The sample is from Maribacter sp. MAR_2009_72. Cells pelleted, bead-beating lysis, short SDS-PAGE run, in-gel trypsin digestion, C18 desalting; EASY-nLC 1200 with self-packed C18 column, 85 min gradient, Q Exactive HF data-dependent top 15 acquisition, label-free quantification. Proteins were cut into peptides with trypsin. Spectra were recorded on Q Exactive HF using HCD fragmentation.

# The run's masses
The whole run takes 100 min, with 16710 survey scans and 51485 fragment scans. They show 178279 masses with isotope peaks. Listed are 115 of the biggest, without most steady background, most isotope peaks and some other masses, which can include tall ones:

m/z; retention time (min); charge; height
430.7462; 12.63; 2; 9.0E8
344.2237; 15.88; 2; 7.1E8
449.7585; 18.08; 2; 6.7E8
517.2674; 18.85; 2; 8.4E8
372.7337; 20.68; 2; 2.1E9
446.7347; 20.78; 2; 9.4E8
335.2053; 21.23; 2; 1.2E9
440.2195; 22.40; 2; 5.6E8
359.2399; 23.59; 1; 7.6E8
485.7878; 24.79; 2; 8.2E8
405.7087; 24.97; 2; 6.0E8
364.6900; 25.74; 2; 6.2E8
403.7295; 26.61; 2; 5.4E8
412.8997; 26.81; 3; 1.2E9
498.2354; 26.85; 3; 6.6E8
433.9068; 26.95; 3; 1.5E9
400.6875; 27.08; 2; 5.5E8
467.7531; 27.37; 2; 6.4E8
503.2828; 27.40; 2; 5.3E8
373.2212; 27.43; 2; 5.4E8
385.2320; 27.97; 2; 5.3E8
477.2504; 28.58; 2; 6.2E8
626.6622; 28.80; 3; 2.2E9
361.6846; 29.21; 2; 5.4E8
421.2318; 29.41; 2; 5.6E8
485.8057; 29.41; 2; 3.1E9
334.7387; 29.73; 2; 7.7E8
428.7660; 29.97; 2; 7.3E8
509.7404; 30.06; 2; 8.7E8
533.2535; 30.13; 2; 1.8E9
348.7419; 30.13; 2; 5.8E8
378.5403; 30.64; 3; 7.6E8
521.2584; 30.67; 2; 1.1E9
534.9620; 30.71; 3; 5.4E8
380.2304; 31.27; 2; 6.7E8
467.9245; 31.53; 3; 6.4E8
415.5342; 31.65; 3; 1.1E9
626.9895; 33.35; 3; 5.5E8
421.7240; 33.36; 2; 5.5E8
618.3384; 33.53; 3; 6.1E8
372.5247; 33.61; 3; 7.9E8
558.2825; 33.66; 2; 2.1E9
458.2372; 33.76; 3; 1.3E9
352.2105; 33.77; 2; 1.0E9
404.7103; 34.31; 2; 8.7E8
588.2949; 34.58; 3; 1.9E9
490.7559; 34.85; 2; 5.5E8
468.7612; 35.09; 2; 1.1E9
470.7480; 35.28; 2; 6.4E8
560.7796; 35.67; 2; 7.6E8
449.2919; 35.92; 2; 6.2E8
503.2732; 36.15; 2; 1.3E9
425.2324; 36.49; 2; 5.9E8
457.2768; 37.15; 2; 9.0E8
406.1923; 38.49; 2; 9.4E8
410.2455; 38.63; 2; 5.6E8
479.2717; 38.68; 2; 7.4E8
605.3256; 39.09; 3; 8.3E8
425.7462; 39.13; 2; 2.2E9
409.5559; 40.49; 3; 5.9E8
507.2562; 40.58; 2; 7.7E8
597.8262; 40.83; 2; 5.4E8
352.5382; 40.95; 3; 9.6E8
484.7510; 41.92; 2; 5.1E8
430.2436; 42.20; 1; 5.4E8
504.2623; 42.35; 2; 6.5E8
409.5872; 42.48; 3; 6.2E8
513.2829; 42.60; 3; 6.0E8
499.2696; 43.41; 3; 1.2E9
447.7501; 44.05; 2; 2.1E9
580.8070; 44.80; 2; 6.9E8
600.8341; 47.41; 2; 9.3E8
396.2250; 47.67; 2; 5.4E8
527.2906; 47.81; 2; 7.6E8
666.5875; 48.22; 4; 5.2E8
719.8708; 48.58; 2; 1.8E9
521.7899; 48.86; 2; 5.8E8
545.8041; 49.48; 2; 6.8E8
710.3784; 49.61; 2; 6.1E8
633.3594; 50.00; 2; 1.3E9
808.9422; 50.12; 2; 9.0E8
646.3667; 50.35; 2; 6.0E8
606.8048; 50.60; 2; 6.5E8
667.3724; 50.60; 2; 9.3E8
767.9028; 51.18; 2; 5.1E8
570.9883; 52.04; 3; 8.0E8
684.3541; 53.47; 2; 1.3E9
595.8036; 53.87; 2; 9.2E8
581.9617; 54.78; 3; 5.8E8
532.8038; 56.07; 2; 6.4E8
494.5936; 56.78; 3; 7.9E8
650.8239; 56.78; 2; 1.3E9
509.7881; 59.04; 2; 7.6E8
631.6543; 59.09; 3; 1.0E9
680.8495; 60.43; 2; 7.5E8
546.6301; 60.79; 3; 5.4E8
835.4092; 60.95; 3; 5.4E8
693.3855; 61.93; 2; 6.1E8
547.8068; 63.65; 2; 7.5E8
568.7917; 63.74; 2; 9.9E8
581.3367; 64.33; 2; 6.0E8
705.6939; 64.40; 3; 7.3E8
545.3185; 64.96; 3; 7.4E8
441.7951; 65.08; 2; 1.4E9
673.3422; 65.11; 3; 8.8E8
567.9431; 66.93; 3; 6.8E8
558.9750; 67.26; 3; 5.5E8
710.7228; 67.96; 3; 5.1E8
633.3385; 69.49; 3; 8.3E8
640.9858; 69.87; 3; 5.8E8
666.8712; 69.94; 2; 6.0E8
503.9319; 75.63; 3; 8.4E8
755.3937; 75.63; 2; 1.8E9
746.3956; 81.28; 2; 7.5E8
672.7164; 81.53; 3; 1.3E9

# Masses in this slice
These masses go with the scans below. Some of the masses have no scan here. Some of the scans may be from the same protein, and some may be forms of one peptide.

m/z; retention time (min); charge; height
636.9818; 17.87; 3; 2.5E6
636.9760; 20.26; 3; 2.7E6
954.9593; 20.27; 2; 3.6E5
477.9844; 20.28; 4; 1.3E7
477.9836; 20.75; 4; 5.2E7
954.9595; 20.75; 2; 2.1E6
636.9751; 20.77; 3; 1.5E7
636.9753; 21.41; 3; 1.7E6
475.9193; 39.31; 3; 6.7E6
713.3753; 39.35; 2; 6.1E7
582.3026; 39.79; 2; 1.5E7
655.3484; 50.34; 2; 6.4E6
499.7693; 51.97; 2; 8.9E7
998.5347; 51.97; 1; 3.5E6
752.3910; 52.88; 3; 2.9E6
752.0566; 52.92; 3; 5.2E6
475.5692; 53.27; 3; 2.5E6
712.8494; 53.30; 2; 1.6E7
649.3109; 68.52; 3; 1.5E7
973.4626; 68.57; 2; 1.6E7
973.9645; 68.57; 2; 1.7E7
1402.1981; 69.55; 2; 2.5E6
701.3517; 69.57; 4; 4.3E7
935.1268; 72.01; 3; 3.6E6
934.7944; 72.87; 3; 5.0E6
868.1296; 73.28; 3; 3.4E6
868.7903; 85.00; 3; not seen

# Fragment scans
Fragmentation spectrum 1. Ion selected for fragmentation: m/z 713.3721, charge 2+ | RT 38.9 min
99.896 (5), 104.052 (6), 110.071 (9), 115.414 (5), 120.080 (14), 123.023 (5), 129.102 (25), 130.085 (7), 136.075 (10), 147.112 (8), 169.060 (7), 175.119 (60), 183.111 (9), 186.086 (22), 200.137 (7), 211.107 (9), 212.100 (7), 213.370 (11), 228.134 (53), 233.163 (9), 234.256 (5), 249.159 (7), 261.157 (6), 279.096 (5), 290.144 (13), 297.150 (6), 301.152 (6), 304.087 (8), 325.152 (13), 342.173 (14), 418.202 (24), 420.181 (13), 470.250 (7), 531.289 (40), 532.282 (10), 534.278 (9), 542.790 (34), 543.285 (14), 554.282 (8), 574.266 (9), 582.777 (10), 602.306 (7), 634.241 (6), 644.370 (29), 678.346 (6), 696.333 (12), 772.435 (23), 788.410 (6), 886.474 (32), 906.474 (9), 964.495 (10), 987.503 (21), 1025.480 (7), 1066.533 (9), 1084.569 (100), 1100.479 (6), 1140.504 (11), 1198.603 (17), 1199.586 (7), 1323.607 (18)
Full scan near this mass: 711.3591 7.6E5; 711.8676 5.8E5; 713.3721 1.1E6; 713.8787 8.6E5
Proposed peptides:
1) LNNPTNQILQDR	0.90
Ion assignments: {"y1 +R": 175.12, "y2 +D": 290.14, "y3 +Q": 418.20, "y4 +L": 531.29, "y5 +I": 644.37, "y6 +Q": 772.44, "y7 +N": 886.47, "y8 +T": 987.50, "y9 +P": 1084.57, "y9++": 542.79, "y10 +N": 1198.60, "b2 +LN": 228.13, "b3 +N": 342.17, "y9-NH3++": 534.28, "b2-NH3": 211.11, "b3-NH3": 325.15, "a2": 200.14, "int. NP": 212.10}

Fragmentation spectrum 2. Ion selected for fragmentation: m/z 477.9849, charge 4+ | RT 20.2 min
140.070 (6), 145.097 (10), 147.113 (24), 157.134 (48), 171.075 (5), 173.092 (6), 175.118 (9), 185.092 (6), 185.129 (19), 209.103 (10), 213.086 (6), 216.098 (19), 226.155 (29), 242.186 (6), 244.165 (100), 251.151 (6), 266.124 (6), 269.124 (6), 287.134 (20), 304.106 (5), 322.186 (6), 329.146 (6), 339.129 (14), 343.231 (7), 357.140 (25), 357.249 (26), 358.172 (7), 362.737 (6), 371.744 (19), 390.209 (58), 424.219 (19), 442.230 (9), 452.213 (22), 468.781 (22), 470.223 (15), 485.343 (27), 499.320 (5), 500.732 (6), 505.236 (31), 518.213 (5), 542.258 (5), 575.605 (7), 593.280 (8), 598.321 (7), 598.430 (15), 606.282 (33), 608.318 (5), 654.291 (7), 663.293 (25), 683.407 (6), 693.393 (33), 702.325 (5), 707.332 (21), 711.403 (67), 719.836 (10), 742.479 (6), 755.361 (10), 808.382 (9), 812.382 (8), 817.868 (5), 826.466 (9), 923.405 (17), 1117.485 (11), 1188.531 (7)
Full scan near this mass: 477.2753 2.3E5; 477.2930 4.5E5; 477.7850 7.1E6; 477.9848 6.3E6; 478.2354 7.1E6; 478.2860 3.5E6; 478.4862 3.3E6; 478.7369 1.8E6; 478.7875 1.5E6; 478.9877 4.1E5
Proposed peptides:
1) LATNALHAGHDTTTN(+0.98)GGTR	0.99
Ion assignments: {"y1 +R": 175.12, "y4 +GGT": 390.21, "y5 +N(+0.98)": 505.24, "y6 +T": 606.28, "y7 +T": 707.33, "y8 +T": 808.38, "y9 +D": 923.41, "y11 +GH": 1117.49, "y12 +A": 1188.53, "y13++ +H": 663.29, "y14++ +L": 719.84, "y15++ +A": 755.36, "y16++ +N": 812.38, "y17+++ +T": 575.61, "b2 +LA": 185.13, "y13-H2O++": 654.29, "b12-NH3++": 593.28, "a2": 157.13, "int. GGT": 216.10, "int. HAG": 266.12, "int. ATN-H2O": 269.12, "int. ATN": 287.13, "int. ALH": 322.19, "int. ATNA": 358.17}

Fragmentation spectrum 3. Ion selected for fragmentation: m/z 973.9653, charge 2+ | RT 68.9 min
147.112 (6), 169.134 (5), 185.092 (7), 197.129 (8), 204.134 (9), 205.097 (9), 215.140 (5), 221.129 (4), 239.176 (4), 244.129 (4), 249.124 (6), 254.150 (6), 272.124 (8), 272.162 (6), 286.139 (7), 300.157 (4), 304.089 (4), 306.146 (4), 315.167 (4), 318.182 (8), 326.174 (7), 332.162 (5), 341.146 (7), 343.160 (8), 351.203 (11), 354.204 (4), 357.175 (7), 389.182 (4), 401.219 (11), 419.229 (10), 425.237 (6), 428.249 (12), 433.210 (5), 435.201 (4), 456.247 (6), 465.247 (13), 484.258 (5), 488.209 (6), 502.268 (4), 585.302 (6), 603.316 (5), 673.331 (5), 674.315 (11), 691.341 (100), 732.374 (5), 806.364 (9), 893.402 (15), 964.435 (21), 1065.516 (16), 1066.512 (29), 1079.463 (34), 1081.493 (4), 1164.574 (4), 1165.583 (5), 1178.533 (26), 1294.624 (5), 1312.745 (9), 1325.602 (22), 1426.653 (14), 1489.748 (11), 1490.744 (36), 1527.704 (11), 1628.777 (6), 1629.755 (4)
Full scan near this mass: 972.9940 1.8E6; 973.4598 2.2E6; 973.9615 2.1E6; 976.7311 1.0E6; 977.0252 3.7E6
Proposed peptides:
1) FGITTTFVDASDPENFGK at M+1	0.99
Ion assignments: {"y1 +K": 147.11, "y2 +G": 204.13, "y3 +F": 351.20, "y4 +N": 465.25, "y6 +PE": 691.34, "y7 +D": 806.36, "y8 +S": 893.40, "y9 +A": 964.44, "y10 +D": 1079.46, "y11 +V": 1178.53, "y12 +F": 1325.60, "y13 +T": 1426.65, "y14 +T": 1527.70, "b2 +FG": 205.10, "b3 +I": 318.18, "b4 +T": 419.23, "y6-H2O": 673.33, "y6-NH3": 674.32, "b4-H2O": 401.22, "b5-H2O": 502.27, "b6-H2O": 603.32, "int. IT-H2O": 197.13, "int. IT": 215.14, "int. TF-CO": 221.13, "int. TF": 249.12, "int. GIT-H2O": 254.15, "int. GIT": 272.16, "int. VDA": 286.14, "int. PEN": 341.15, "int. FVDA": 433.21}

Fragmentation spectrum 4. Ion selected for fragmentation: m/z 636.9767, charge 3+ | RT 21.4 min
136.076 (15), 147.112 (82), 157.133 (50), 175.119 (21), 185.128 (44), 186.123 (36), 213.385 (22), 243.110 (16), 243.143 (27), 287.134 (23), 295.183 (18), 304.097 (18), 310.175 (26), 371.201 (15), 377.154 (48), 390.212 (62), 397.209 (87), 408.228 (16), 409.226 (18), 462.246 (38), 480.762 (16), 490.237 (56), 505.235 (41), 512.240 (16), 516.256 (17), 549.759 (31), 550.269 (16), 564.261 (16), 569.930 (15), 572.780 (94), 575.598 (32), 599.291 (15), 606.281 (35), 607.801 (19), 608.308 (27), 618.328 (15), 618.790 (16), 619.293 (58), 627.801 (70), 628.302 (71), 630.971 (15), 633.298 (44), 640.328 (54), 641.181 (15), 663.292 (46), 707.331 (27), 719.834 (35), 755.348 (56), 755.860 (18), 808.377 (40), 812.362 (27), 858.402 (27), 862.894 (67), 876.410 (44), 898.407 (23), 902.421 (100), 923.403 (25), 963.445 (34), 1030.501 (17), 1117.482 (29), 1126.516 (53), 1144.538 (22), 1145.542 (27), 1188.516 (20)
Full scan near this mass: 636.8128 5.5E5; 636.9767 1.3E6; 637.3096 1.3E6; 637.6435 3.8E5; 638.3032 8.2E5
Same neutral mass as scan 2, at another charge. The peaks in common include scan 2's y8, y9, y11, y12, y13++, y14++, y15++ and y17+++.
Proposed peptides:
1) LATNALHAGHDTTTN(+0.98)GGTR	0.98
Ion assignments: {"y1 +R": 175.12, "y4 +GGT": 390.21, "y5 +N(+0.98)": 505.24, "y6 +T": 606.28, "y7 +T": 707.33, "y8 +T": 808.38, "y9 +D": 923.40, "y11 +GH": 1117.48, "y12 +A": 1188.52, "y13++ +H": 663.29, "y14++ +L": 719.83, "y15++ +A": 755.35, "y16++ +N": 812.36, "y17++ +T": 862.89, "y17+++": 575.60, "y18++ +A": 898.41, "b2 +LA": 185.13, "a2": 157.13, "prec-H2O+++": 630.97, "int. ATN": 287.13}

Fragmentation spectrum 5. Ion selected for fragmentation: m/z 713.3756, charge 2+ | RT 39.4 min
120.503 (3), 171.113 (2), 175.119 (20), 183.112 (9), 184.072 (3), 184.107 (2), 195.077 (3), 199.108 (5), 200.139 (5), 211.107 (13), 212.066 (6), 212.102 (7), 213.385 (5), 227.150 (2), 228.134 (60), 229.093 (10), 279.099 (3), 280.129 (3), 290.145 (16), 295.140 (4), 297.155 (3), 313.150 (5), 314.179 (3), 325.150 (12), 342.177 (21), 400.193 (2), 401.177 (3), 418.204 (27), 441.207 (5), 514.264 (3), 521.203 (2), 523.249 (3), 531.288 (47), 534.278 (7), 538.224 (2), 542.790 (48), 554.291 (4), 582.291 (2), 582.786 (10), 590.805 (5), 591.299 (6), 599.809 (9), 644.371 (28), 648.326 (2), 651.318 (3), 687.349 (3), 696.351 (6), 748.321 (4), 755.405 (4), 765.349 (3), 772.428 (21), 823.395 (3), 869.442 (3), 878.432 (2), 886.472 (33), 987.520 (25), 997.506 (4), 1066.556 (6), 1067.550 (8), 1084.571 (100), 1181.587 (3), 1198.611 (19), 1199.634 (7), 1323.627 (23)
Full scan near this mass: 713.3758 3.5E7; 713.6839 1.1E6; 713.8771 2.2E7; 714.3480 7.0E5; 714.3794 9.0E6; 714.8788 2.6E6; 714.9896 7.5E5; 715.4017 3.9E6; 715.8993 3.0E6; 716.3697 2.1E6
Same precursor as scan 1. Recurring here: scan 1's y4, y5, y6, y7, y8, y9, y9++ and y10.
Proposed peptides:
1) LNNPTNQILQDR	0.99
Ion assignments: {"y1 +R": 175.12, "y2 +D": 290.15, "y3 +Q": 418.20, "y4 +L": 531.29, "y5 +I": 644.37, "y6 +Q": 772.43, "y7 +N": 886.47, "y8 +T": 987.52, "y9 +P": 1084.57, "y9++": 542.79, "y10 +N": 1198.61, "y10++": 599.81, "b2 +LN": 228.13, "b3 +N": 342.18, "y3-H2O": 400.19, "y3-NH3": 401.18, "y4-NH3": 514.26, "y6-NH3": 755.41, "y7-NH3": 869.44, "y9-H2O": 1066.56, "y9-NH3": 1067.55, "y9-NH3++": 534.28, "y10-NH3": 1181.59, "y10-H2O++": 590.81, "y10-NH3++": 591.30, "y11-NH3++": 648.33, "b2-NH3": 211.11, "b3-NH3": 325.15, "b5-NH3": 523.25, "b7-NH3": 765.35, "b8-NH3": 878.43, "a2": 200.14, "a3": 314.18, "int. PT-CO": 171.11, "int. NP-CO": 184.11, "int. PT": 199.11, "int. NP": 212.10, "int. NN": 229.09, "int. NPT-H2O": 295.14, "int. NPT": 313.15, "int. PTNQ": 441.21, "int. PTNQI": 554.29}

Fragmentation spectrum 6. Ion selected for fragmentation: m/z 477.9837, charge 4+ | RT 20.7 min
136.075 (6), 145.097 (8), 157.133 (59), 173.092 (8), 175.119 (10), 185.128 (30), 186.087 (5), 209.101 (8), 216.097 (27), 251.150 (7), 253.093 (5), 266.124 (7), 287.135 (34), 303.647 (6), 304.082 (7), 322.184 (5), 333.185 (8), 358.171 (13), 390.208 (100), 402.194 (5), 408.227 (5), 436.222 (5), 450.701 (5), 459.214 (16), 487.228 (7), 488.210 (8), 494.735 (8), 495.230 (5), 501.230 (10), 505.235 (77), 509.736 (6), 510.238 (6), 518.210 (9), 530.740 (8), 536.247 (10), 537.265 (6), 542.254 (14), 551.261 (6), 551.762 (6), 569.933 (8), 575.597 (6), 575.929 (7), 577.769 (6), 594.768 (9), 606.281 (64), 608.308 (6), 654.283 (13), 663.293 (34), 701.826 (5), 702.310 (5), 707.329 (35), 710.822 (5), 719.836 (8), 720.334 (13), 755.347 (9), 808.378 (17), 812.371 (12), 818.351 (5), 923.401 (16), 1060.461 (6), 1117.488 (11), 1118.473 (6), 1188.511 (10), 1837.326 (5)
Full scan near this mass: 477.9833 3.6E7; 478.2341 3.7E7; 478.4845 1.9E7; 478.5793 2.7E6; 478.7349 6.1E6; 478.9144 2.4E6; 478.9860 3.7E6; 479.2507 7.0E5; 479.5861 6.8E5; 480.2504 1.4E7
The same neutral mass as scan 4, at another charge. The peaks in common include scan 4's y9, y11, y12, y13++, y14++, y15++, y16++ and y17+++.
Proposed peptides:
1) LATNALHAGHDTTTN(+0.98)GGTR	0.99
Ion assignments: {"y1 +R": 175.12, "y3 +GT": 333.19, "y4 +G": 390.21, "y5 +N(+0.98)": 505.24, "y6 +T": 606.28, "y6++": 303.65, "y7 +T": 707.33, "y8 +T": 808.38, "y9 +D": 923.40, "y10 +H": 1060.46, "y10++": 530.74, "y11 +G": 1117.49, "y12 +A": 1188.51, "y12++": 594.77, "y13++ +H": 663.29, "y14++ +L": 719.84, "y15++ +A": 755.35, "y16++ +N": 812.37, "y17+++ +T": 575.60, "b2 +LA": 185.13, "y5-H2O": 487.23, "y5-NH3": 488.21, "y13-H2O++": 654.28, "y14-H2O++": 710.82, "a2": 157.13, "int. AT-CO": 145.10, "int. AT": 173.09, "int. NA": 186.09, "int. HA": 209.10, "int. TN": 216.10, "int. LH": 251.15, "int. HD": 253.09, "int. HAG": 266.12, "int. ATN": 287.14, "int. ALH": 322.18, "int. ATNA": 358.17, "y17+++ isotope": 575.93, "y14++ isotope": 720.33}

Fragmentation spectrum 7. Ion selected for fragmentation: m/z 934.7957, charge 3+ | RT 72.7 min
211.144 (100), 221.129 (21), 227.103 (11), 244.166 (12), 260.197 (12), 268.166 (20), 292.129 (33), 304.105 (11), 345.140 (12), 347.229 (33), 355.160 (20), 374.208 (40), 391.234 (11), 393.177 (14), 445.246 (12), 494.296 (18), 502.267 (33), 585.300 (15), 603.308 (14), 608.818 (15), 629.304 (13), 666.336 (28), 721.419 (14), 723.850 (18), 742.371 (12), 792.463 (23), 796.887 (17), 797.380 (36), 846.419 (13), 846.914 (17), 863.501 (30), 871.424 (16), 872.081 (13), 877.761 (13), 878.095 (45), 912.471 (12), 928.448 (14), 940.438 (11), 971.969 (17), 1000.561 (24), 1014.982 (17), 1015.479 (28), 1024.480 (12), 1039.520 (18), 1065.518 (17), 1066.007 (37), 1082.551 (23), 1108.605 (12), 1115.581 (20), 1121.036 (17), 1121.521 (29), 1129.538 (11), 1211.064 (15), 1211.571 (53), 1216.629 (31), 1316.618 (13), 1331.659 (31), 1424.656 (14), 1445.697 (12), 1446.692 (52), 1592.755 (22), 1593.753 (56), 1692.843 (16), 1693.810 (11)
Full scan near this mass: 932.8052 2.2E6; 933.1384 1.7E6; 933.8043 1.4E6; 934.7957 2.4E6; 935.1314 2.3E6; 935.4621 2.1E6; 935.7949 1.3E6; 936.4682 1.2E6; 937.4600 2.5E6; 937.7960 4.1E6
Proposed peptides:
1) AVPIYQTSSYVFN(+0.98)DTDHAANLFSLK	0.99
Ion assignments: {"y2 +LK": 260.20, "y3 +S": 347.23, "y4 +F": 494.30, "y6 +NL": 721.42, "y7 +A": 792.46, "y8 +A": 863.50, "y9 +H": 1000.56, "y10 +D": 1115.58, "y11 +T": 1216.63, "y11++": 608.82, "y12 +D": 1331.66, "y12++": 666.34, "y13 +N(+0.98)": 1446.69, "y13++": 723.85, "y14 +F": 1593.75, "y14++": 797.38, "y15 +V": 1692.84, "y15++": 846.91, "y16++ +Y": 928.45, "y17++ +S": 971.97, "y18++ +S": 1015.48, "y19++ +T": 1066.01, "y21++ +YQ": 1211.57, "y23++ +PI": 1316.62, "y23+++": 878.10, "b3 +AVP": 268.17, "y20-H2O++": 1121.04, "y20-NH3++": 1121.52, "int. PI": 211.14, "int. YQ": 292.13, "int. PIY": 374.21, "int. YQT": 393.18, "int. PIYQ": 502.27}

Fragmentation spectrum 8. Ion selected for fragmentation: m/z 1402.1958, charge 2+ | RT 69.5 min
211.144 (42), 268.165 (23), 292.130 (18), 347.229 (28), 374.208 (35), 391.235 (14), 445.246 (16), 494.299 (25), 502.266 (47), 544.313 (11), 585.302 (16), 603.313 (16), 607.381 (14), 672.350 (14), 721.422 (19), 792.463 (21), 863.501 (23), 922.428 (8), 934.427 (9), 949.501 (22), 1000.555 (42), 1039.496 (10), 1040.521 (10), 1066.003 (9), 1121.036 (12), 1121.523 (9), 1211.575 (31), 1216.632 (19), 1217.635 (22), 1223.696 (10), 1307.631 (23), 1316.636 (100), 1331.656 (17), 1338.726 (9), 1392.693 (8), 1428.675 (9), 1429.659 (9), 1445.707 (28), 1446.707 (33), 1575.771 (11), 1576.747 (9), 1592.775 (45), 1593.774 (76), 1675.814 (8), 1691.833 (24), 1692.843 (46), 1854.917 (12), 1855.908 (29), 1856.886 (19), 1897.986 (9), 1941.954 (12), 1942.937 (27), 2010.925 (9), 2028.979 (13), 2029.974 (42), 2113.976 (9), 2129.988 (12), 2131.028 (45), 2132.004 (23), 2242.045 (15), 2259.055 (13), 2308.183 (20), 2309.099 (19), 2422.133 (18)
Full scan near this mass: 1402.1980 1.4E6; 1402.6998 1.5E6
Proposed peptides:
1) AVPIYQTSSYVFN(+0.98)DTDHAANLFSLK at M+1	0.90
Ion assignments: {"y3 +SLK": 347.23, "y4 +F": 494.30, "y5 +L": 607.38, "y6 +N": 721.42, "y7 +A": 792.46, "y8 +A": 863.50, "y9 +H": 1000.56, "y11 +TD": 1216.63, "y12 +D": 1331.66, "y13 +N(+0.98)": 1446.71, "y14 +F": 1593.77, "y15 +V": 1692.84, "y16 +Y": 1855.91, "y17 +S": 1942.94, "y18 +S": 2029.97, "y19 +T": 2131.03, "y19++": 1066.00, "y20 +Q": 2259.06, "y21 +Y": 2422.13, "y21++": 1211.58, "y23++ +PI": 1316.64, "b3 +AVP": 268.17, "b5 +IY": 544.31, "b18": 2010.93, "b21 +ANL": 2309.10, "y13-H2O": 1428.68, "y13-NH3": 1429.66, "y14-H2O": 1575.77, "y14-NH3": 1576.75, "y15-NH3": 1675.81, "y19-NH3": 2113.98, "y20-NH3": 2242.05, "y20-H2O++": 1121.04, "y20-NH3++": 1121.52, "y23-H2O++": 1307.63, "prec-H2O++": 1392.69, "int. PI": 211.14, "int. YQ": 292.13, "int. PIY": 374.21, "int. PIYQ": 502.27, "int. PIYQT": 603.31, "y11 isotope": 1217.64}

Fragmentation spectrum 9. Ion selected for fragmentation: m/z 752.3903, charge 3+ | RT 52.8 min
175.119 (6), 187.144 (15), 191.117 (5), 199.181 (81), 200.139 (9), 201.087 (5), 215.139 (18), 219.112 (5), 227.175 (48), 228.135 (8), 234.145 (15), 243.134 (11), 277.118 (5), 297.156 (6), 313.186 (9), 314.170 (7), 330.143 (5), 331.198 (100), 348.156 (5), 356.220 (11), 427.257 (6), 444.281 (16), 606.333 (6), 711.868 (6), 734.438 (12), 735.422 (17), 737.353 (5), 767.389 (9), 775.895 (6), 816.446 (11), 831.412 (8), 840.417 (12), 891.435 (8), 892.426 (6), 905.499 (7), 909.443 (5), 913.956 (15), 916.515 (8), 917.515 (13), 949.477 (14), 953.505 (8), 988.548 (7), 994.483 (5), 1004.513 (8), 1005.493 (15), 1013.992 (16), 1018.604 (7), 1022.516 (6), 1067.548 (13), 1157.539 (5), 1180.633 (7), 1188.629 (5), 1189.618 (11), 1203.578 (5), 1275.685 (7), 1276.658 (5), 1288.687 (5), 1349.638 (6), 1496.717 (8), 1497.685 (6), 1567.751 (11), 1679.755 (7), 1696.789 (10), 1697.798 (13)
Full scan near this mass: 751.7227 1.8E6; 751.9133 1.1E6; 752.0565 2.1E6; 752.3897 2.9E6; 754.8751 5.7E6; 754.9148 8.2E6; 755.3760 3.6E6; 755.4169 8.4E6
Proposed peptides:
1) LLEAFEQNQINHGSEVLPSK at M+2	0.99
Ion assignments: {"y2 +SK": 234.15, "y3 +P": 331.20, "y4 +L": 444.28, "y8": 816.45, "y9 +H": 953.51, "y10 +N": 1067.55, "y11 +I": 1180.63, "y13++ +NQ": 711.87, "y14++ +Q": 775.90, "y15++ +E": 840.42, "y16++ +F": 913.96, "y17++ +A": 949.48, "y18++ +E": 1013.99, "b2 +LL": 227.18, "b3 +E": 356.22, "b4 +A": 427.26, "y3-H2O": 313.19, "y3-NH3": 314.17, "y14-NH3++": 767.39, "a2": 199.18, "int. AF-CO": 191.12, "int. IN-CO": 200.14, "int. EA": 201.09, "int. LE-CO": 215.14, "int. AF": 219.11, "int. IN": 228.14, "int. LE": 243.13, "int. FE": 277.12, "int. EAF-H2O": 330.14, "int. EAF": 348.16}

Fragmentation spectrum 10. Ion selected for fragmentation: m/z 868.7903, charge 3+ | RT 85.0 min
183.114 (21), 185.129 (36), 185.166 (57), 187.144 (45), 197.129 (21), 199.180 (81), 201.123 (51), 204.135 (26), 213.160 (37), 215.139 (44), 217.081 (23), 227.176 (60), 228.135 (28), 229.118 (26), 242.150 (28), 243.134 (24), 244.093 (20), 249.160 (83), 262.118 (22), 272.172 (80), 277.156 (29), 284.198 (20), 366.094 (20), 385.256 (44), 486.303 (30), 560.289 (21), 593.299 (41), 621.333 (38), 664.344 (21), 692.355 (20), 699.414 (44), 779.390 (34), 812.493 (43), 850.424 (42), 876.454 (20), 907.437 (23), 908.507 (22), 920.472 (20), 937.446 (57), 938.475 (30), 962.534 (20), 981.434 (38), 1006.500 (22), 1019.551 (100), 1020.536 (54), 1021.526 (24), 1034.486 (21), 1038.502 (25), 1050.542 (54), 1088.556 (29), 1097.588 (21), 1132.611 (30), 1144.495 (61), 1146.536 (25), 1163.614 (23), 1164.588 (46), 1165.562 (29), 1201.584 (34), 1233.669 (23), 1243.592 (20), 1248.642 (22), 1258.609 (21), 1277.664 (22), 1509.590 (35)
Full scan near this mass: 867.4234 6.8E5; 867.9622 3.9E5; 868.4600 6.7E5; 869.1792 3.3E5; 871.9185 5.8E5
Proposed peptides:
1) AGDHIVASSSLYGGTFNLLNVTLPR at M+2	0.50
2) AGDHIVASSSLYGGTFN(+0.98)LLNVTLPR at M+1	0.40
Ion assignments for the leading candidate: {"y2 +PR": 272.17, "y3 +L": 385.26, "y4 +T": 486.30, "y6 +NV": 699.41, "y7 +L": 812.49, "b3 +AGD": 244.09, "b6 +HIV": 593.30, "b7 +A": 664.34, "b12": 1201.58, "b13 +G": 1258.61, "int. IVA": 284.20}

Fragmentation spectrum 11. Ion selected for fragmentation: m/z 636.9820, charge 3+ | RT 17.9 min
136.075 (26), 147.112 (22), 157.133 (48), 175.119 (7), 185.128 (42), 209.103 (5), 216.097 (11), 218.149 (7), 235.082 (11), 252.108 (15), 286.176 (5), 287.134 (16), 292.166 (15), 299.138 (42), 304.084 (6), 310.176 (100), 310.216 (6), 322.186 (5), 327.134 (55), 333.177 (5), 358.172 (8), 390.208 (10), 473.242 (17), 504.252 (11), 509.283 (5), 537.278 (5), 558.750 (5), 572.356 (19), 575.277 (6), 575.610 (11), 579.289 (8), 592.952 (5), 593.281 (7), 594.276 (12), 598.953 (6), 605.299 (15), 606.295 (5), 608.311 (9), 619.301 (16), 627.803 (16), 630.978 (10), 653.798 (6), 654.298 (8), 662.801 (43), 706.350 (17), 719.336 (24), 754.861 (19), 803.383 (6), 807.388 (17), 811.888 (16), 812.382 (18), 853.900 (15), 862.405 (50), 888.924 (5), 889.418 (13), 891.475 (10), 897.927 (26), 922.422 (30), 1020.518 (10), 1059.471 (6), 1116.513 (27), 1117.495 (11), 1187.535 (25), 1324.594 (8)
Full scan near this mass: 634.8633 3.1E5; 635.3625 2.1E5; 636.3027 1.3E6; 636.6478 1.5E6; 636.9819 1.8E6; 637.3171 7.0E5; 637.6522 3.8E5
Proposed peptides:
1) LATNALHAGHDTTTNGGTR at M+1	0.99
Ion assignments: {"y1 +R": 175.12, "y4 +GGT": 390.21, "y5 +N": 504.25, "y6 +T": 605.30, "y7 +T": 706.35, "y8 +T": 807.39, "y9 +D": 922.42, "y10 +H": 1059.47, "y11 +G": 1116.51, "y11++": 558.75, "y12 +A": 1187.54, "y12++": 594.28, "y13 +H": 1324.59, "y13++": 662.80, "y14++ +L": 719.34, "y15++ +A": 754.86, "y16++ +N": 811.89, "y17++ +T": 862.41, "y17+++": 575.28, "y18++ +A": 897.93, "y18+++": 598.95, "b2 +LA": 185.13, "b3 +T": 286.18, "y13-H2O++": 653.80, "y13-NH3++": 654.30, "y17-NH3++": 853.90, "y18-H2O++": 888.92, "y18-NH3++": 889.42, "b12-NH3++": 593.28, "a2": 157.13, "prec-NH3+++": 630.98, "int. HA": 209.10, "int. TN": 216.10, "int. ATN": 287.13, "int. ALH": 322.19, "int. ATNA": 358.17, "y17+++ isotope": 575.61, "y16++ isotope": 812.38}

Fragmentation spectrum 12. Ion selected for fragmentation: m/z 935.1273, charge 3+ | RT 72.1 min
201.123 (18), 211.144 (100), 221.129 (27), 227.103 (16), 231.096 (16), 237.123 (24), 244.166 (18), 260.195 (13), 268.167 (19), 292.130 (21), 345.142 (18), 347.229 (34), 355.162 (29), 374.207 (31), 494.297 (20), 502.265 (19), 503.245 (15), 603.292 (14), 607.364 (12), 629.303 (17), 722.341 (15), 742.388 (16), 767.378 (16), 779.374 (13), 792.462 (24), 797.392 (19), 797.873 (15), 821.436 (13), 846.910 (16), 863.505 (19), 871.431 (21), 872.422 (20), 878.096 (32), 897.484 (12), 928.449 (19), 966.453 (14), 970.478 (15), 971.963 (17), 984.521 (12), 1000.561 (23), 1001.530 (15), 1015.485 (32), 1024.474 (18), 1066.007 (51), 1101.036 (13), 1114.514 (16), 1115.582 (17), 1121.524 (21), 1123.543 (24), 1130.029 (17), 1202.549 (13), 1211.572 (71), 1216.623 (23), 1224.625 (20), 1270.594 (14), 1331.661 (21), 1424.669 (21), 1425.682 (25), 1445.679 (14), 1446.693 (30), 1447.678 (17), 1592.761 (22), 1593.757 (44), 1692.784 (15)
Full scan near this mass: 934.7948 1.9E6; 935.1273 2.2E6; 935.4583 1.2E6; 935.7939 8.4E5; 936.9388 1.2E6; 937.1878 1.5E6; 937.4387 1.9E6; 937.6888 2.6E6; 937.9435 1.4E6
Proposed peptides:
1) AVPIYQTSSYVFN(+0.98)DTDHAANLFSLK at M+1	0.90
Ion assignments: {"y2 +LK": 260.20, "y3 +S": 347.23, "y4 +F": 494.30, "y7 +ANL": 792.46, "y8 +A": 863.51, "y9 +H": 1000.56, "y10 +D": 1115.58, "y11 +T": 1216.62, "y12 +D": 1331.66, "y13 +N(+0.98)": 1446.69, "y14 +F": 1593.76, "y14++": 797.39, "y15++ +V": 846.91, "y16++ +Y": 928.45, "y17++ +S": 971.96, "y18++ +S": 1015.49, "y19++ +T": 1066.01, "y20++ +Q": 1130.03, "y21++ +Y": 1211.57, "y23+++ +PI": 878.10, "b3 +AVP": 268.17, "y20-NH3++": 1121.52, "y21-H2O++": 1202.55, "int. SL": 201.12, "int. PI": 211.14, "int. YQ": 292.13, "int. PIY": 374.21, "int. PIYQ": 502.27}

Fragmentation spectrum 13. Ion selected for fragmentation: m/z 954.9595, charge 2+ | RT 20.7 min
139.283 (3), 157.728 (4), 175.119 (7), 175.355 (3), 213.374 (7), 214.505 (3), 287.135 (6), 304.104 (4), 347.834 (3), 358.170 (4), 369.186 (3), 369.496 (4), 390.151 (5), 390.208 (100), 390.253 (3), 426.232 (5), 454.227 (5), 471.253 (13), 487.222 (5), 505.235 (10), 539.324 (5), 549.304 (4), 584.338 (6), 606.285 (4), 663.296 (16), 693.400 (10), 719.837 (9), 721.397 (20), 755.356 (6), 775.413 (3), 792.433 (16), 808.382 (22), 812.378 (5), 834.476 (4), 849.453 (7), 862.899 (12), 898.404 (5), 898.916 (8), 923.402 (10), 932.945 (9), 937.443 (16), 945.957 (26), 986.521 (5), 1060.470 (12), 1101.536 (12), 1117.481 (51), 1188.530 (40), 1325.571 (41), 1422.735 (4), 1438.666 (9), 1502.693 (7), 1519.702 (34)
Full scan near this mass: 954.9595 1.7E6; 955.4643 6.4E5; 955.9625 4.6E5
The same neutral mass as scan 6, in a different charge state and at about the same time. Recurring here: that scan's y9, y10, y11, y12, y13++, y14++, y15++ and y16++.
Proposed peptides:
1) LATNALHAGHDTTTN(+0.98)GGTR	0.99
Ion assignments: {"y1 +R": 175.12, "y4 +GGT": 390.21, "y5 +N(+0.98)": 505.24, "y6 +T": 606.29, "y8 +TT": 808.38, "y9 +D": 923.40, "y10 +H": 1060.47, "y11 +G": 1117.48, "y12 +A": 1188.53, "y13 +H": 1325.57, "y13++": 663.30, "y14 +L": 1438.67, "y14++": 719.84, "y15++ +A": 755.36, "y16++ +N": 812.38, "y17++ +T": 862.90, "y18++ +A": 898.40, "b5": 471.25, "b6 +L": 584.34, "b7 +H": 721.40, "b8 +A": 792.43, "b9 +G": 849.45, "b10 +H": 986.52, "b11 +D": 1101.54, "b15": 1519.70, "y5-H2O": 487.22, "b5-NH3": 454.23, "b8-NH3": 775.41, "b15-NH3": 1502.69, "a7": 693.40, "prec-H2O++": 945.96, "int. ATN": 287.14, "int. ATNA": 358.17}

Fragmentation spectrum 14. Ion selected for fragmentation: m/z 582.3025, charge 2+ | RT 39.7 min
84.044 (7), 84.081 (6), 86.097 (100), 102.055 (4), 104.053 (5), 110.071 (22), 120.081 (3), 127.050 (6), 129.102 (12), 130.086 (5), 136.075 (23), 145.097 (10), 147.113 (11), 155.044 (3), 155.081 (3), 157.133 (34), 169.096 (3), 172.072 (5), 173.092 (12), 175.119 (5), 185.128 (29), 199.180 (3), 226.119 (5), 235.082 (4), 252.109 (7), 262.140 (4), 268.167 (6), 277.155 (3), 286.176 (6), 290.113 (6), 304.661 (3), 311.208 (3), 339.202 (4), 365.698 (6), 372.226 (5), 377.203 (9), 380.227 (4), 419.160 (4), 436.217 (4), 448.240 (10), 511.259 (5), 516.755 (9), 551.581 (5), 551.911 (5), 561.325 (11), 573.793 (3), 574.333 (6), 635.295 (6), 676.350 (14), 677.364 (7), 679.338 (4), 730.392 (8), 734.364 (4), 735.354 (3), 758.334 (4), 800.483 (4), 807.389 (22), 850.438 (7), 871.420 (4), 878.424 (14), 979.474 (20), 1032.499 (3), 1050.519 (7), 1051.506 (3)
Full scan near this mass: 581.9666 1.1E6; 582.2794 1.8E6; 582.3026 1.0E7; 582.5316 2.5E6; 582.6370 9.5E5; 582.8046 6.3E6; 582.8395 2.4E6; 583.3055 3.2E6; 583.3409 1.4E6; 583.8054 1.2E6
Proposed peptides:
1) IATAMDIATEK	0.99
Ion assignments: {"y1 +K": 147.11, "y3 +TE": 377.20, "y4 +A": 448.24, "y5 +I": 561.33, "y6 +D": 676.35, "y7 +M": 807.39, "y8 +A": 878.42, "y9 +T": 979.47, "y10 +A": 1050.52, "b2 +IA": 185.13, "b3 +T": 286.18, "y1-H2O": 129.10, "y1-NH3": 130.09, "y10-H2O": 1032.50, "y10-H2O++": 516.76, "b3-H2O": 268.17, "b4-H2O": 339.20, "a2": 157.13, "prec-NH3++": 573.79, "int. AT-CO": 145.10, "int. AT-H2O": 155.08, "int. AT": 173.09, "int. TAMD": 419.16, "immonium E-H2O": 84.04, "immonium K-NH3": 84.08, "immonium L/I": 86.10, "immonium E": 102.06, "immonium M": 104.05}

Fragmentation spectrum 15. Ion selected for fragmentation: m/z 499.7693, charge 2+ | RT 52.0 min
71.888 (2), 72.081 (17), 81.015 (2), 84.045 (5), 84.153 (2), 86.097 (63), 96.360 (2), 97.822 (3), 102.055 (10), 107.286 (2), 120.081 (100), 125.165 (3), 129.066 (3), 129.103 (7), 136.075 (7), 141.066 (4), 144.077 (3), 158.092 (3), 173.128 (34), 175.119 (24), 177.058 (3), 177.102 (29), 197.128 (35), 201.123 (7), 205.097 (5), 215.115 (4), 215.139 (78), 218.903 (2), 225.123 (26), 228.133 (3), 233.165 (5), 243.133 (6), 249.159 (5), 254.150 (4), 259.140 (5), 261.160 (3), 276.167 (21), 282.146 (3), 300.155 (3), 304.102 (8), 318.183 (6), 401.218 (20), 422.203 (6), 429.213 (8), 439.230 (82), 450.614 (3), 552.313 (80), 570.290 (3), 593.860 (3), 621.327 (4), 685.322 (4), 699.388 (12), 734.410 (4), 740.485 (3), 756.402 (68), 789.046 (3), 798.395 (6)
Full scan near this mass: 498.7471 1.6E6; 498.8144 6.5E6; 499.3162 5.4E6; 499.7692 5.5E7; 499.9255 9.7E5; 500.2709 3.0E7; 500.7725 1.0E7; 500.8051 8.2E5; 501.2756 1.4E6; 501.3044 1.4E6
Proposed peptides:
1) ELGFIYTR	0.99
Ion assignments: {"y1 +R": 175.12, "y2 +T": 276.17, "y3 +Y": 439.23, "y4 +I": 552.31, "y5 +F": 699.39, "y6 +G": 756.40, "b2 +EL": 243.13, "b3 +G": 300.16, "y1-NH3": 158.09, "y2-NH3": 259.14, "y3-NH3": 422.20, "b2-H2O": 225.12, "b3-H2O": 282.15, "b4-H2O": 429.21, "a1": 102.06, "a2": 215.14, "int. GF-CO": 177.10, "int. GF": 205.10, "int. FI-CO": 233.17, "int. FI": 261.16, "int. LGF": 318.18, "immonium E-H2O": 84.05, "immonium L/I": 86.10, "immonium F": 120.08, "immonium Y": 136.08}

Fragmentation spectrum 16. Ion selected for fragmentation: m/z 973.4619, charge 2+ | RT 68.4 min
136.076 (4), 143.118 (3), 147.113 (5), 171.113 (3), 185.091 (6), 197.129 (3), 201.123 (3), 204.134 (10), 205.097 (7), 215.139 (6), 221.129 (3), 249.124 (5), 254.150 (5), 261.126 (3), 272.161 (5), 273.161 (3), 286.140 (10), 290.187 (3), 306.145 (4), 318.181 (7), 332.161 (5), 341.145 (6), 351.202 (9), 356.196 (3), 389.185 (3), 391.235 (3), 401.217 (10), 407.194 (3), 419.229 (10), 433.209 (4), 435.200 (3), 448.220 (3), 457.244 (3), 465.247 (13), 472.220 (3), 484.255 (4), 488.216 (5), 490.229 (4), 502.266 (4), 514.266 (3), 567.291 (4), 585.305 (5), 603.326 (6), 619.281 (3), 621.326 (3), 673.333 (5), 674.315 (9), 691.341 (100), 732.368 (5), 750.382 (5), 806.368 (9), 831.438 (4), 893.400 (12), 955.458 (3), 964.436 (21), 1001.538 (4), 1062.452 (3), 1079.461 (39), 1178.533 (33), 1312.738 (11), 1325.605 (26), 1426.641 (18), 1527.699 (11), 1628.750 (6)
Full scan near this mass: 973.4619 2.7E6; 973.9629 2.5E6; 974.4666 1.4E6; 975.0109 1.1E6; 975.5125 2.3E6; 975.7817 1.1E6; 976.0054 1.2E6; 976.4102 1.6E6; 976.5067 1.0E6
Proposed peptides:
1) FGITTTFVDASDPENFGK	0.99
Ion assignments: {"y1 +K": 147.11, "y2 +G": 204.13, "y3 +F": 351.20, "y4 +N": 465.25, "y6 +PE": 691.34, "y7 +D": 806.37, "y8 +S": 893.40, "y9 +A": 964.44, "y10 +D": 1079.46, "y11 +V": 1178.53, "y12 +F": 1325.61, "y13 +T": 1426.64, "y14 +T": 1527.70, "y15 +T": 1628.75, "b2 +FG": 205.10, "b3 +I": 318.18, "b4 +T": 419.23, "b6 +TT": 621.33, "y4-NH3": 448.22, "y6-H2O": 673.33, "y6-NH3": 674.32, "b4-H2O": 401.22, "b5-H2O": 502.27, "b7-H2O": 750.38, "a3": 290.19, "a4": 391.24, "int. GI-CO": 143.12, "int. GI": 171.11, "int. IT-H2O": 197.13, "int. IT": 215.14, "int. TF-CO": 221.13, "int. TF": 249.12, "int. GIT-H2O": 254.15, "int. GIT": 272.16, "int. VDA": 286.14, "int. PEN": 341.15, "int. FVDA": 433.21, "int. PENF": 488.22}

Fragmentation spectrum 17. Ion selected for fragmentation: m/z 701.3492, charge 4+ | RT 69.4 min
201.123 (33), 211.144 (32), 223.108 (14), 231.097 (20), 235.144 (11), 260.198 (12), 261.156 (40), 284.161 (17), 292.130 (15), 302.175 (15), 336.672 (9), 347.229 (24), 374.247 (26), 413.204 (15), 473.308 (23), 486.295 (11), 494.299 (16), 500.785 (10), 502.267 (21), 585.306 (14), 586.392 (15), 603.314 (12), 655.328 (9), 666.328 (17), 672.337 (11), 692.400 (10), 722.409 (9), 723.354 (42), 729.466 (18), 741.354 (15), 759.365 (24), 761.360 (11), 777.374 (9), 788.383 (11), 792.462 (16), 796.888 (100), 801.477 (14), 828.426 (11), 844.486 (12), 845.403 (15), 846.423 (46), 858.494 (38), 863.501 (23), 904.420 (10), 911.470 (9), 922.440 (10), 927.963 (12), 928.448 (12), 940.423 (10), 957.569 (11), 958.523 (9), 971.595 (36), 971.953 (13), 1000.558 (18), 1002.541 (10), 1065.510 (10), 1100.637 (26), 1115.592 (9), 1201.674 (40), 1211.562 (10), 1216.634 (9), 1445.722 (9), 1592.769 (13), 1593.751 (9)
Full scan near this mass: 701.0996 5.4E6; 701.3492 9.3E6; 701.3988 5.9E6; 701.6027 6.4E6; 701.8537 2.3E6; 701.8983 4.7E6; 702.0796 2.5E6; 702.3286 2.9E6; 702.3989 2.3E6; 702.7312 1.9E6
Proposed peptides:
1) AVPIYQTSSYVFNDTDHAANLFSLK at M+1	0.85
2) AVPIYQ(+0.98)TSSYVFNDTDHAANLFSLK	0.15
Ion assignments for the leading candidate: {"y2 +LK": 260.20, "y3 +S": 347.23, "y4 +F": 494.30, "y7 +ANL": 792.46, "y8 +A": 863.50, "y9 +H": 1000.56, "y9++": 500.79, "y10 +D": 1115.59, "y11 +T": 1216.63, "y12++ +D": 666.33, "y13++ +N": 723.35, "y14 +F": 1592.77, "y14++": 796.89, "y15++ +V": 846.42, "y16++ +Y": 927.96, "y19++ +TSS": 1065.51, "y22+++ +IYQ": 845.40, "y14-NH3++": 788.38, "int. PIYQ": 502.27, "int. PIYQT": 603.31}

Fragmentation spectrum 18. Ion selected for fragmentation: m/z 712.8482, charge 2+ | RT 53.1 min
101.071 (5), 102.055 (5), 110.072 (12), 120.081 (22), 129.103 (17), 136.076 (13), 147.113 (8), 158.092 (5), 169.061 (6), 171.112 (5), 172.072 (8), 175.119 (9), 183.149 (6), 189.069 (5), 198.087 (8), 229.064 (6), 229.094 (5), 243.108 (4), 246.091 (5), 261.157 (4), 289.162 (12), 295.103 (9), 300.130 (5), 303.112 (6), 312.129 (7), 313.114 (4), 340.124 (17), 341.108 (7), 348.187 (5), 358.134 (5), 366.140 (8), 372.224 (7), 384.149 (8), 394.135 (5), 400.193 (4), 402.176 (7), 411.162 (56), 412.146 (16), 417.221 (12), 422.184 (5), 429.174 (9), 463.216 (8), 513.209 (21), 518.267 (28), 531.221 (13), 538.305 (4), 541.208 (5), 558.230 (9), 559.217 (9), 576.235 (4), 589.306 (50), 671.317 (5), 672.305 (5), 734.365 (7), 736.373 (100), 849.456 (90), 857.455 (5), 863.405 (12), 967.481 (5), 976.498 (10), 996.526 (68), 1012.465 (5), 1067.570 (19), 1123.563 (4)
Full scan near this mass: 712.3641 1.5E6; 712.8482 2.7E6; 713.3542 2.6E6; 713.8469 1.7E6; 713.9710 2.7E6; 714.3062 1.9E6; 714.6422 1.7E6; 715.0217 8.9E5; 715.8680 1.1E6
Proposed peptides:
1) EGGNAFLFATQGGR	0.99
Ion assignments: {"y1 +R": 175.12, "y3 +GG": 289.16, "y4 +Q": 417.22, "y5 +T": 518.27, "y6 +A": 589.31, "y7 +F": 736.37, "y8 +L": 849.46, "y9 +F": 996.53, "y10 +A": 1067.57, "b4": 358.13, "b5 +A": 429.17, "b6 +F": 576.24, "y1-NH3": 158.09, "y4-NH3": 400.19, "b2-H2O": 169.06, "b4-H2O": 340.12, "b4-NH3": 341.11, "b5-H2O": 411.16, "b5-NH3": 412.15, "b6-H2O": 558.23, "b6-NH3": 559.22, "b7-H2O": 671.32, "b7-NH3": 672.31, "a1": 102.06, "int. GN": 172.07, "int. GGN": 229.09, "int. GNA": 243.11, "int. FL": 261.16, "int. GGNA": 300.13, "immonium Q": 101.07, "immonium F": 120.08}

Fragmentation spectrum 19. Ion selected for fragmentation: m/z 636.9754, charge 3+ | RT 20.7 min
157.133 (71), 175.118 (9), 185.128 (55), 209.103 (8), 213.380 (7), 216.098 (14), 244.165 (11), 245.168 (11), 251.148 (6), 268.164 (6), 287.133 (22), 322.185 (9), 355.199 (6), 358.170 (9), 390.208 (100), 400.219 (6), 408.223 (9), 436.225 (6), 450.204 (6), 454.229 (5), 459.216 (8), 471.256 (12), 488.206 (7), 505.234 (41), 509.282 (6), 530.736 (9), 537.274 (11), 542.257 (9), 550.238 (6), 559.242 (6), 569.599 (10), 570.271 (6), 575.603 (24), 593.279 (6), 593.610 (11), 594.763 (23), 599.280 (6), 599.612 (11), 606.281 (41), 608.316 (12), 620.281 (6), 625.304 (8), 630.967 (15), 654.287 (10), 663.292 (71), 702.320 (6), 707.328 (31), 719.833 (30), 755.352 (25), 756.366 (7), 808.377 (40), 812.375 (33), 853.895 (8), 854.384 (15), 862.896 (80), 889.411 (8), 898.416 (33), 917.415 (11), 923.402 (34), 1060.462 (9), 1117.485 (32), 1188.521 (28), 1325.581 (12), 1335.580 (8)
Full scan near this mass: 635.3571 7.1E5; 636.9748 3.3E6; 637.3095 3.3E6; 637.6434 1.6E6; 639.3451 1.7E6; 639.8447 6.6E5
The same neutral mass as scan 13, in a different charge state and at about the same time. The peaks in common include that scan's y12, y13, y13++, y14++, y15++, y16++, y17++ and y18++.
Proposed peptides:
1) LATNALHAGHDTTTN(+0.98)GGTR	0.99
Ion assignments: {"y1 +R": 175.12, "y4 +GGT": 390.21, "y5 +N(+0.98)": 505.23, "y6 +T": 606.28, "y7 +T": 707.33, "y8 +T": 808.38, "y9 +D": 923.40, "y10 +H": 1060.46, "y10++": 530.74, "y11 +G": 1117.49, "y11++": 559.24, "y12 +A": 1188.52, "y12++": 594.76, "y13 +H": 1325.58, "y13++": 663.29, "y14++ +L": 719.83, "y15++ +A": 755.35, "y16++ +N": 812.38, "y17++ +T": 862.90, "y17+++": 575.60, "y18++ +A": 898.42, "y18+++": 599.28, "b2 +LA": 185.13, "b4 +TN": 400.22, "b5 +A": 471.26, "y5-NH3": 488.21, "y11-H2O++": 550.24, "y13-H2O++": 654.29, "y17-H2O++": 853.90, "y17-NH3++": 854.38, "y18-H2O++": 889.41, "b3-H2O": 268.16, "b5-NH3": 454.23, "b12-NH3++": 593.28, "a2": 157.13, "prec-H2O+++": 630.97, "int. HA": 209.10, "int. TN": 216.10, "int. LH": 251.15, "int. ATN": 287.13, "int. ALH": 322.19, "int. ATNA": 358.17, "y18+++ isotope": 599.61}

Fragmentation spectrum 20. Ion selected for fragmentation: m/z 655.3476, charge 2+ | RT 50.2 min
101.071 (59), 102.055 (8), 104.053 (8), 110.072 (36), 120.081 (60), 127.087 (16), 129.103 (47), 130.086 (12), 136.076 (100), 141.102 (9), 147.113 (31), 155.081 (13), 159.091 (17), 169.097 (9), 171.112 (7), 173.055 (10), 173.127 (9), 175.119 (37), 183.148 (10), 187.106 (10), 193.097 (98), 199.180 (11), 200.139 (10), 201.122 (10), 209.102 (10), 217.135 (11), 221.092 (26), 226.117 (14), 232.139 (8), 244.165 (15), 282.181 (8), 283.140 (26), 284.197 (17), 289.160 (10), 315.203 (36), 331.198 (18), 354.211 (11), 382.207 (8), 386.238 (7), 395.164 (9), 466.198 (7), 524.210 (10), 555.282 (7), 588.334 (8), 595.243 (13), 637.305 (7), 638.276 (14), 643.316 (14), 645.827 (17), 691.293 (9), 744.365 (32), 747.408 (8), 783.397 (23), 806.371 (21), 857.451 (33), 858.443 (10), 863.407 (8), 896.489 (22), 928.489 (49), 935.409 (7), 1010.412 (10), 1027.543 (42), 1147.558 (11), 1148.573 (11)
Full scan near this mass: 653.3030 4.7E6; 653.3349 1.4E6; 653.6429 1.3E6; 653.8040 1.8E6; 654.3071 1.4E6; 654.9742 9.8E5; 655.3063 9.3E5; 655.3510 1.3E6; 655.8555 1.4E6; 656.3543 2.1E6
Proposed peptides:
1) GPQVALTGFYTR	0.99
Ion assignments: {"y1 +R": 175.12, "y5": 643.32, "y6 +T": 744.37, "y7 +L": 857.45, "y8 +A": 928.49, "y9 +V": 1027.54, "b2 +GP": 155.08, "b3 +Q": 283.14, "b4 +V": 382.21, "a2": 127.09, "a4": 354.21, "int. VAL": 284.20, "immonium Q": 101.07, "immonium F": 120.08, "immonium Y": 136.08}

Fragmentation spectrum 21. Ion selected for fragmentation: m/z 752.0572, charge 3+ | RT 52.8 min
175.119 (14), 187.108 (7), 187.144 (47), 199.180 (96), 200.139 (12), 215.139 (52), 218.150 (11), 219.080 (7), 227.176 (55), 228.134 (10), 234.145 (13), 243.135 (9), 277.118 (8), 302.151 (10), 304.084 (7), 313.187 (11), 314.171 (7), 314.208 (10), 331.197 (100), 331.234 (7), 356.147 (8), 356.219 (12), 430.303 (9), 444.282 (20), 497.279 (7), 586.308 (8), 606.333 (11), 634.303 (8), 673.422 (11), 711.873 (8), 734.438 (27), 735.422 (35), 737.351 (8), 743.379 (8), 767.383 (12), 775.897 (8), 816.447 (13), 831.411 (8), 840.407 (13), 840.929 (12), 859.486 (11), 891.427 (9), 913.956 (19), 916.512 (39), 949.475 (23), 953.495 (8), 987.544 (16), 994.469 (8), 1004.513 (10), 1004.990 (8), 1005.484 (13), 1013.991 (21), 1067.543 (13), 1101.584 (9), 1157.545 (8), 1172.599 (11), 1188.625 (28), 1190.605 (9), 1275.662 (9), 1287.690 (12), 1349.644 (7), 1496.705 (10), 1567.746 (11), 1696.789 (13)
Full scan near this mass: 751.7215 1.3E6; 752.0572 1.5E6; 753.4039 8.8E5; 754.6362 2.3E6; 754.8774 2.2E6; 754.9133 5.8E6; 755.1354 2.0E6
Proposed peptides:
1) LLEAFEQNQINHGSEVLPSK at M+1	0.99
Ion assignments: {"y2 +SK": 234.15, "y3 +P": 331.20, "y4 +L": 444.28, "y8": 816.45, "y9 +H": 953.50, "y10 +N": 1067.54, "y13++ +NQI": 711.87, "y14++ +Q": 775.90, "y16++ +FE": 913.96, "y17++ +A": 949.48, "y18++ +E": 1013.99, "b2 +LL": 227.18, "b3 +E": 356.22, "y3-H2O": 313.19, "y3-NH3": 314.17, "y14-NH3++": 767.38, "y18-H2O++": 1004.99, "y18-NH3++": 1005.48, "a2": 199.18, "int. IN-CO": 200.14, "int. LE-CO": 215.14, "int. IN": 228.13, "int. LE": 243.14, "int. FE": 277.12}

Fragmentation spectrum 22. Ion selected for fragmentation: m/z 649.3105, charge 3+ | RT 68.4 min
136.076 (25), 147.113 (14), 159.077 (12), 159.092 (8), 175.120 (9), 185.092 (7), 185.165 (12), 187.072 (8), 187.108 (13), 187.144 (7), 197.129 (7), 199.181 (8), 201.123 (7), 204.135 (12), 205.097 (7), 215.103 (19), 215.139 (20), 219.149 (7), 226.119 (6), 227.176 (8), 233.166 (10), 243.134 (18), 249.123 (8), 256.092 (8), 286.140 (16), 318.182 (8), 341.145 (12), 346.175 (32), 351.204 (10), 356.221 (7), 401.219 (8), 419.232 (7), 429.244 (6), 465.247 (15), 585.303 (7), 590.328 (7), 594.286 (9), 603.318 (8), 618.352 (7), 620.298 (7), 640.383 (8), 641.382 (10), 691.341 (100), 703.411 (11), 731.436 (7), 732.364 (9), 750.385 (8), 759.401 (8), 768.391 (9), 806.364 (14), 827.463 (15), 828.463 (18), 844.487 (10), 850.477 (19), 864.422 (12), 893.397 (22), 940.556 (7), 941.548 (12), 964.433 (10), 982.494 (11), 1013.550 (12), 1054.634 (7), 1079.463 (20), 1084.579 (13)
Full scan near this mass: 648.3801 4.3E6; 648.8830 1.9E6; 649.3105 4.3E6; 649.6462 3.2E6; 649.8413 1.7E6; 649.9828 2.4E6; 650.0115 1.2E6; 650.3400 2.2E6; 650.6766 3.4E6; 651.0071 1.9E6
The same neutral mass as scan 16, in a different charge state and at about the same time. Shared peaks include that scan's y2, y3, y4, y6, y7, y8, y9 and y10.
Proposed peptides:
1) FGITTTFVDASDPENFGK	0.99
Ion assignments: {"y1 +K": 147.11, "y2 +G": 204.14, "y3 +F": 351.20, "y4 +N": 465.25, "y5 +E": 594.29, "y6 +P": 691.34, "y6++": 346.18, "y7 +D": 806.36, "y8 +S": 893.40, "y9 +A": 964.43, "y10 +D": 1079.46, "b2 +FG": 205.10, "b3 +I": 318.18, "b4 +T": 419.23, "b7 +TTF": 768.39, "b9 +VD": 982.49, "y2-NH3": 187.11, "b4-H2O": 401.22, "b6-H2O": 603.32, "b7-H2O": 750.39, "int. AS": 159.08, "int. DA": 187.07, "int. IT-CO": 187.14, "int. IT-H2O": 197.13, "int. VD": 215.10, "int. IT": 215.14, "int. TF": 249.12, "int. VDA": 286.14, "int. PEN": 341.15}

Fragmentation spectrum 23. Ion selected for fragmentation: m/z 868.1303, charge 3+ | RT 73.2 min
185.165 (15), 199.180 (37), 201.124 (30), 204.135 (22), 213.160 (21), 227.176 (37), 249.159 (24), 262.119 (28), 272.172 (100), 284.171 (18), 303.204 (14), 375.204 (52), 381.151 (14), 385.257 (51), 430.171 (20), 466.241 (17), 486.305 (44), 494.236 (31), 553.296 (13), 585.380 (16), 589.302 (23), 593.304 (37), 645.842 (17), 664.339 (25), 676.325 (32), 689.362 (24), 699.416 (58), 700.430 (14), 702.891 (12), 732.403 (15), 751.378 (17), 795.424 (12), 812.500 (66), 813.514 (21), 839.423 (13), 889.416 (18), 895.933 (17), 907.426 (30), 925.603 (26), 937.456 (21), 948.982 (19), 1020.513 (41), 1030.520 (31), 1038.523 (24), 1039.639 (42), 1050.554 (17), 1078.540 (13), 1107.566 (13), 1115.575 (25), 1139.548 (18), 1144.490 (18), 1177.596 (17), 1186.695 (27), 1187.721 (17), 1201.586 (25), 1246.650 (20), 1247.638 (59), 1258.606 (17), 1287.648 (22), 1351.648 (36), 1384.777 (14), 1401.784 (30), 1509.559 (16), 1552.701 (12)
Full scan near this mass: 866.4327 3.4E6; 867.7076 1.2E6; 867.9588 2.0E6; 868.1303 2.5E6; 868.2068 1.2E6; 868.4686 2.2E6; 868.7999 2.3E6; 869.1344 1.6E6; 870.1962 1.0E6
Proposed peptides:
1) AGDHIVASSSLYGGTFNLLNVTLPR	0.99
Ion assignments: {"y2 +PR": 272.17, "y3 +L": 385.26, "y4 +T": 486.31, "y6 +NV": 699.42, "y7 +L": 812.50, "y10 +FNL": 1186.70, "y13 +GGT": 1401.78, "b4": 381.15, "b5 +I": 494.24, "b6 +V": 593.30, "b7 +A": 664.34, "b8 +S": 751.38, "b11 +SSL": 1038.52, "b12 +Y": 1201.59, "b13 +G": 1258.61, "b18++": 895.93, "b10-H2O": 907.43, "b11-H2O": 1020.51, "a5": 466.24, "int. IV-CO": 185.17, "int. LL-CO": 199.18, "int. SL": 201.12, "int. IV": 213.16, "int. LL": 227.18, "int. FN": 262.12, "int. FNL": 375.20}

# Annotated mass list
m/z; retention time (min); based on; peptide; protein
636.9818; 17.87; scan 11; LATNALHAGHDTTTNGGTR at M+1; O-acetylhomoserine sulfhydrylase (A0A1H4JKG6)
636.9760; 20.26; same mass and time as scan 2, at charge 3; LATNALHAGHDTTTN(+0.98)GGTR; O-acetylhomoserine sulfhydrylase (A0A1H4JKG6)
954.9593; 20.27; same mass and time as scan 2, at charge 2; LATNALHAGHDTTTN(+0.98)GGTR; O-acetylhomoserine sulfhydrylase (A0A1H4JKG6)
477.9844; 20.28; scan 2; LATNALHAGHDTTTN(+0.98)GGTR; O-acetylhomoserine sulfhydrylase (A0A1H4JKG6)
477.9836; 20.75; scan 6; LATNALHAGHDTTTN(+0.98)GGTR; O-acetylhomoserine sulfhydrylase (A0A1H4JKG6)
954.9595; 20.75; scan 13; LATNALHAGHDTTTN(+0.98)GGTR; O-acetylhomoserine sulfhydrylase (A0A1H4JKG6)
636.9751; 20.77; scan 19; LATNALHAGHDTTTN(+0.98)GGTR; O-acetylhomoserine sulfhydrylase (A0A1H4JKG6)
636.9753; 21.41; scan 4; LATNALHAGHDTTTN(+0.98)GGTR; O-acetylhomoserine sulfhydrylase (A0A1H4JKG6)
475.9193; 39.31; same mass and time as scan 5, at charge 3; LNNPTNQILQDR; O-acetylhomoserine sulfhydrylase (A0A1H4JKG6)
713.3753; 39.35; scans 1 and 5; LNNPTNQILQDR; O-acetylhomoserine sulfhydrylase (A0A1H4JKG6)
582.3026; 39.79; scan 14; IATAMDIATEK; -
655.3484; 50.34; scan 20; GPQVALTGFYTR; -
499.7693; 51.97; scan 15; ELGFIYTR; O-acetylhomoserine sulfhydrylase (A0A1H4JKG6)
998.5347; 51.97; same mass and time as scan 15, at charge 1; ELGFIYTR; O-acetylhomoserine sulfhydrylase (A0A1H4JKG6)
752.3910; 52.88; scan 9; LLEAFEQNQINHGSEVLPSK at M+2; -
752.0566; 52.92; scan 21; LLEAFEQNQINHGSEVLPSK at M+1; -
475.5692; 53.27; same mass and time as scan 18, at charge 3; EGGNAFLFATQGGR; -
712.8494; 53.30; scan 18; EGGNAFLFATQGGR; -
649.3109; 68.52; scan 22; FGITTTFVDASDPENFGK; O-acetylhomoserine sulfhydrylase (A0A1H4JKG6)
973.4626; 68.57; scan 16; FGITTTFVDASDPENFGK; O-acetylhomoserine sulfhydrylase (A0A1H4JKG6)
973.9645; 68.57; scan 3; FGITTTFVDASDPENFGK at M+1; O-acetylhomoserine sulfhydrylase (A0A1H4JKG6)
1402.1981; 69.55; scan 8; AVPIYQTSSYVFN(+0.98)DTDHAANLFSLK at M+1; O-acetylhomoserine sulfhydrylase (A0A1H4JKG6)
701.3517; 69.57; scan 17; AVPIYQTSSYVFNDTDHAANLFSLK at M+1; O-acetylhomoserine sulfhydrylase (A0A1H4JKG6)
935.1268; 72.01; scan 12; AVPIYQTSSYVFN(+0.98)DTDHAANLFSLK at M+1; O-acetylhomoserine sulfhydrylase (A0A1H4JKG6)
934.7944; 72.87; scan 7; AVPIYQTSSYVFN(+0.98)DTDHAANLFSLK; O-acetylhomoserine sulfhydrylase (A0A1H4JKG6)
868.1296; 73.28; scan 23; AGDHIVASSSLYGGTFNLLNVTLPR; O-acetylhomoserine sulfhydrylase (A0A1H4JKG6)
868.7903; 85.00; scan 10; AGDHIVASSSLYGGTFNLLNVTLPR at M+2 (uncertain); O-acetylhomoserine sulfhydrylase (A0A1H4JKG6)

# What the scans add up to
- Scans 1, 2, 3, 4, 5, 6, 7, 8, 10, 11, 12, 13, 15, 16, 17, 19, 22 and 23: 6 peptides of O-acetylhomoserine sulfhydrylase (SAMN05192540_0407, A0A1H4JKG6, Maribacter dokdonensis). These scans cover residues 6-69 and 99-141 of its 424 residues.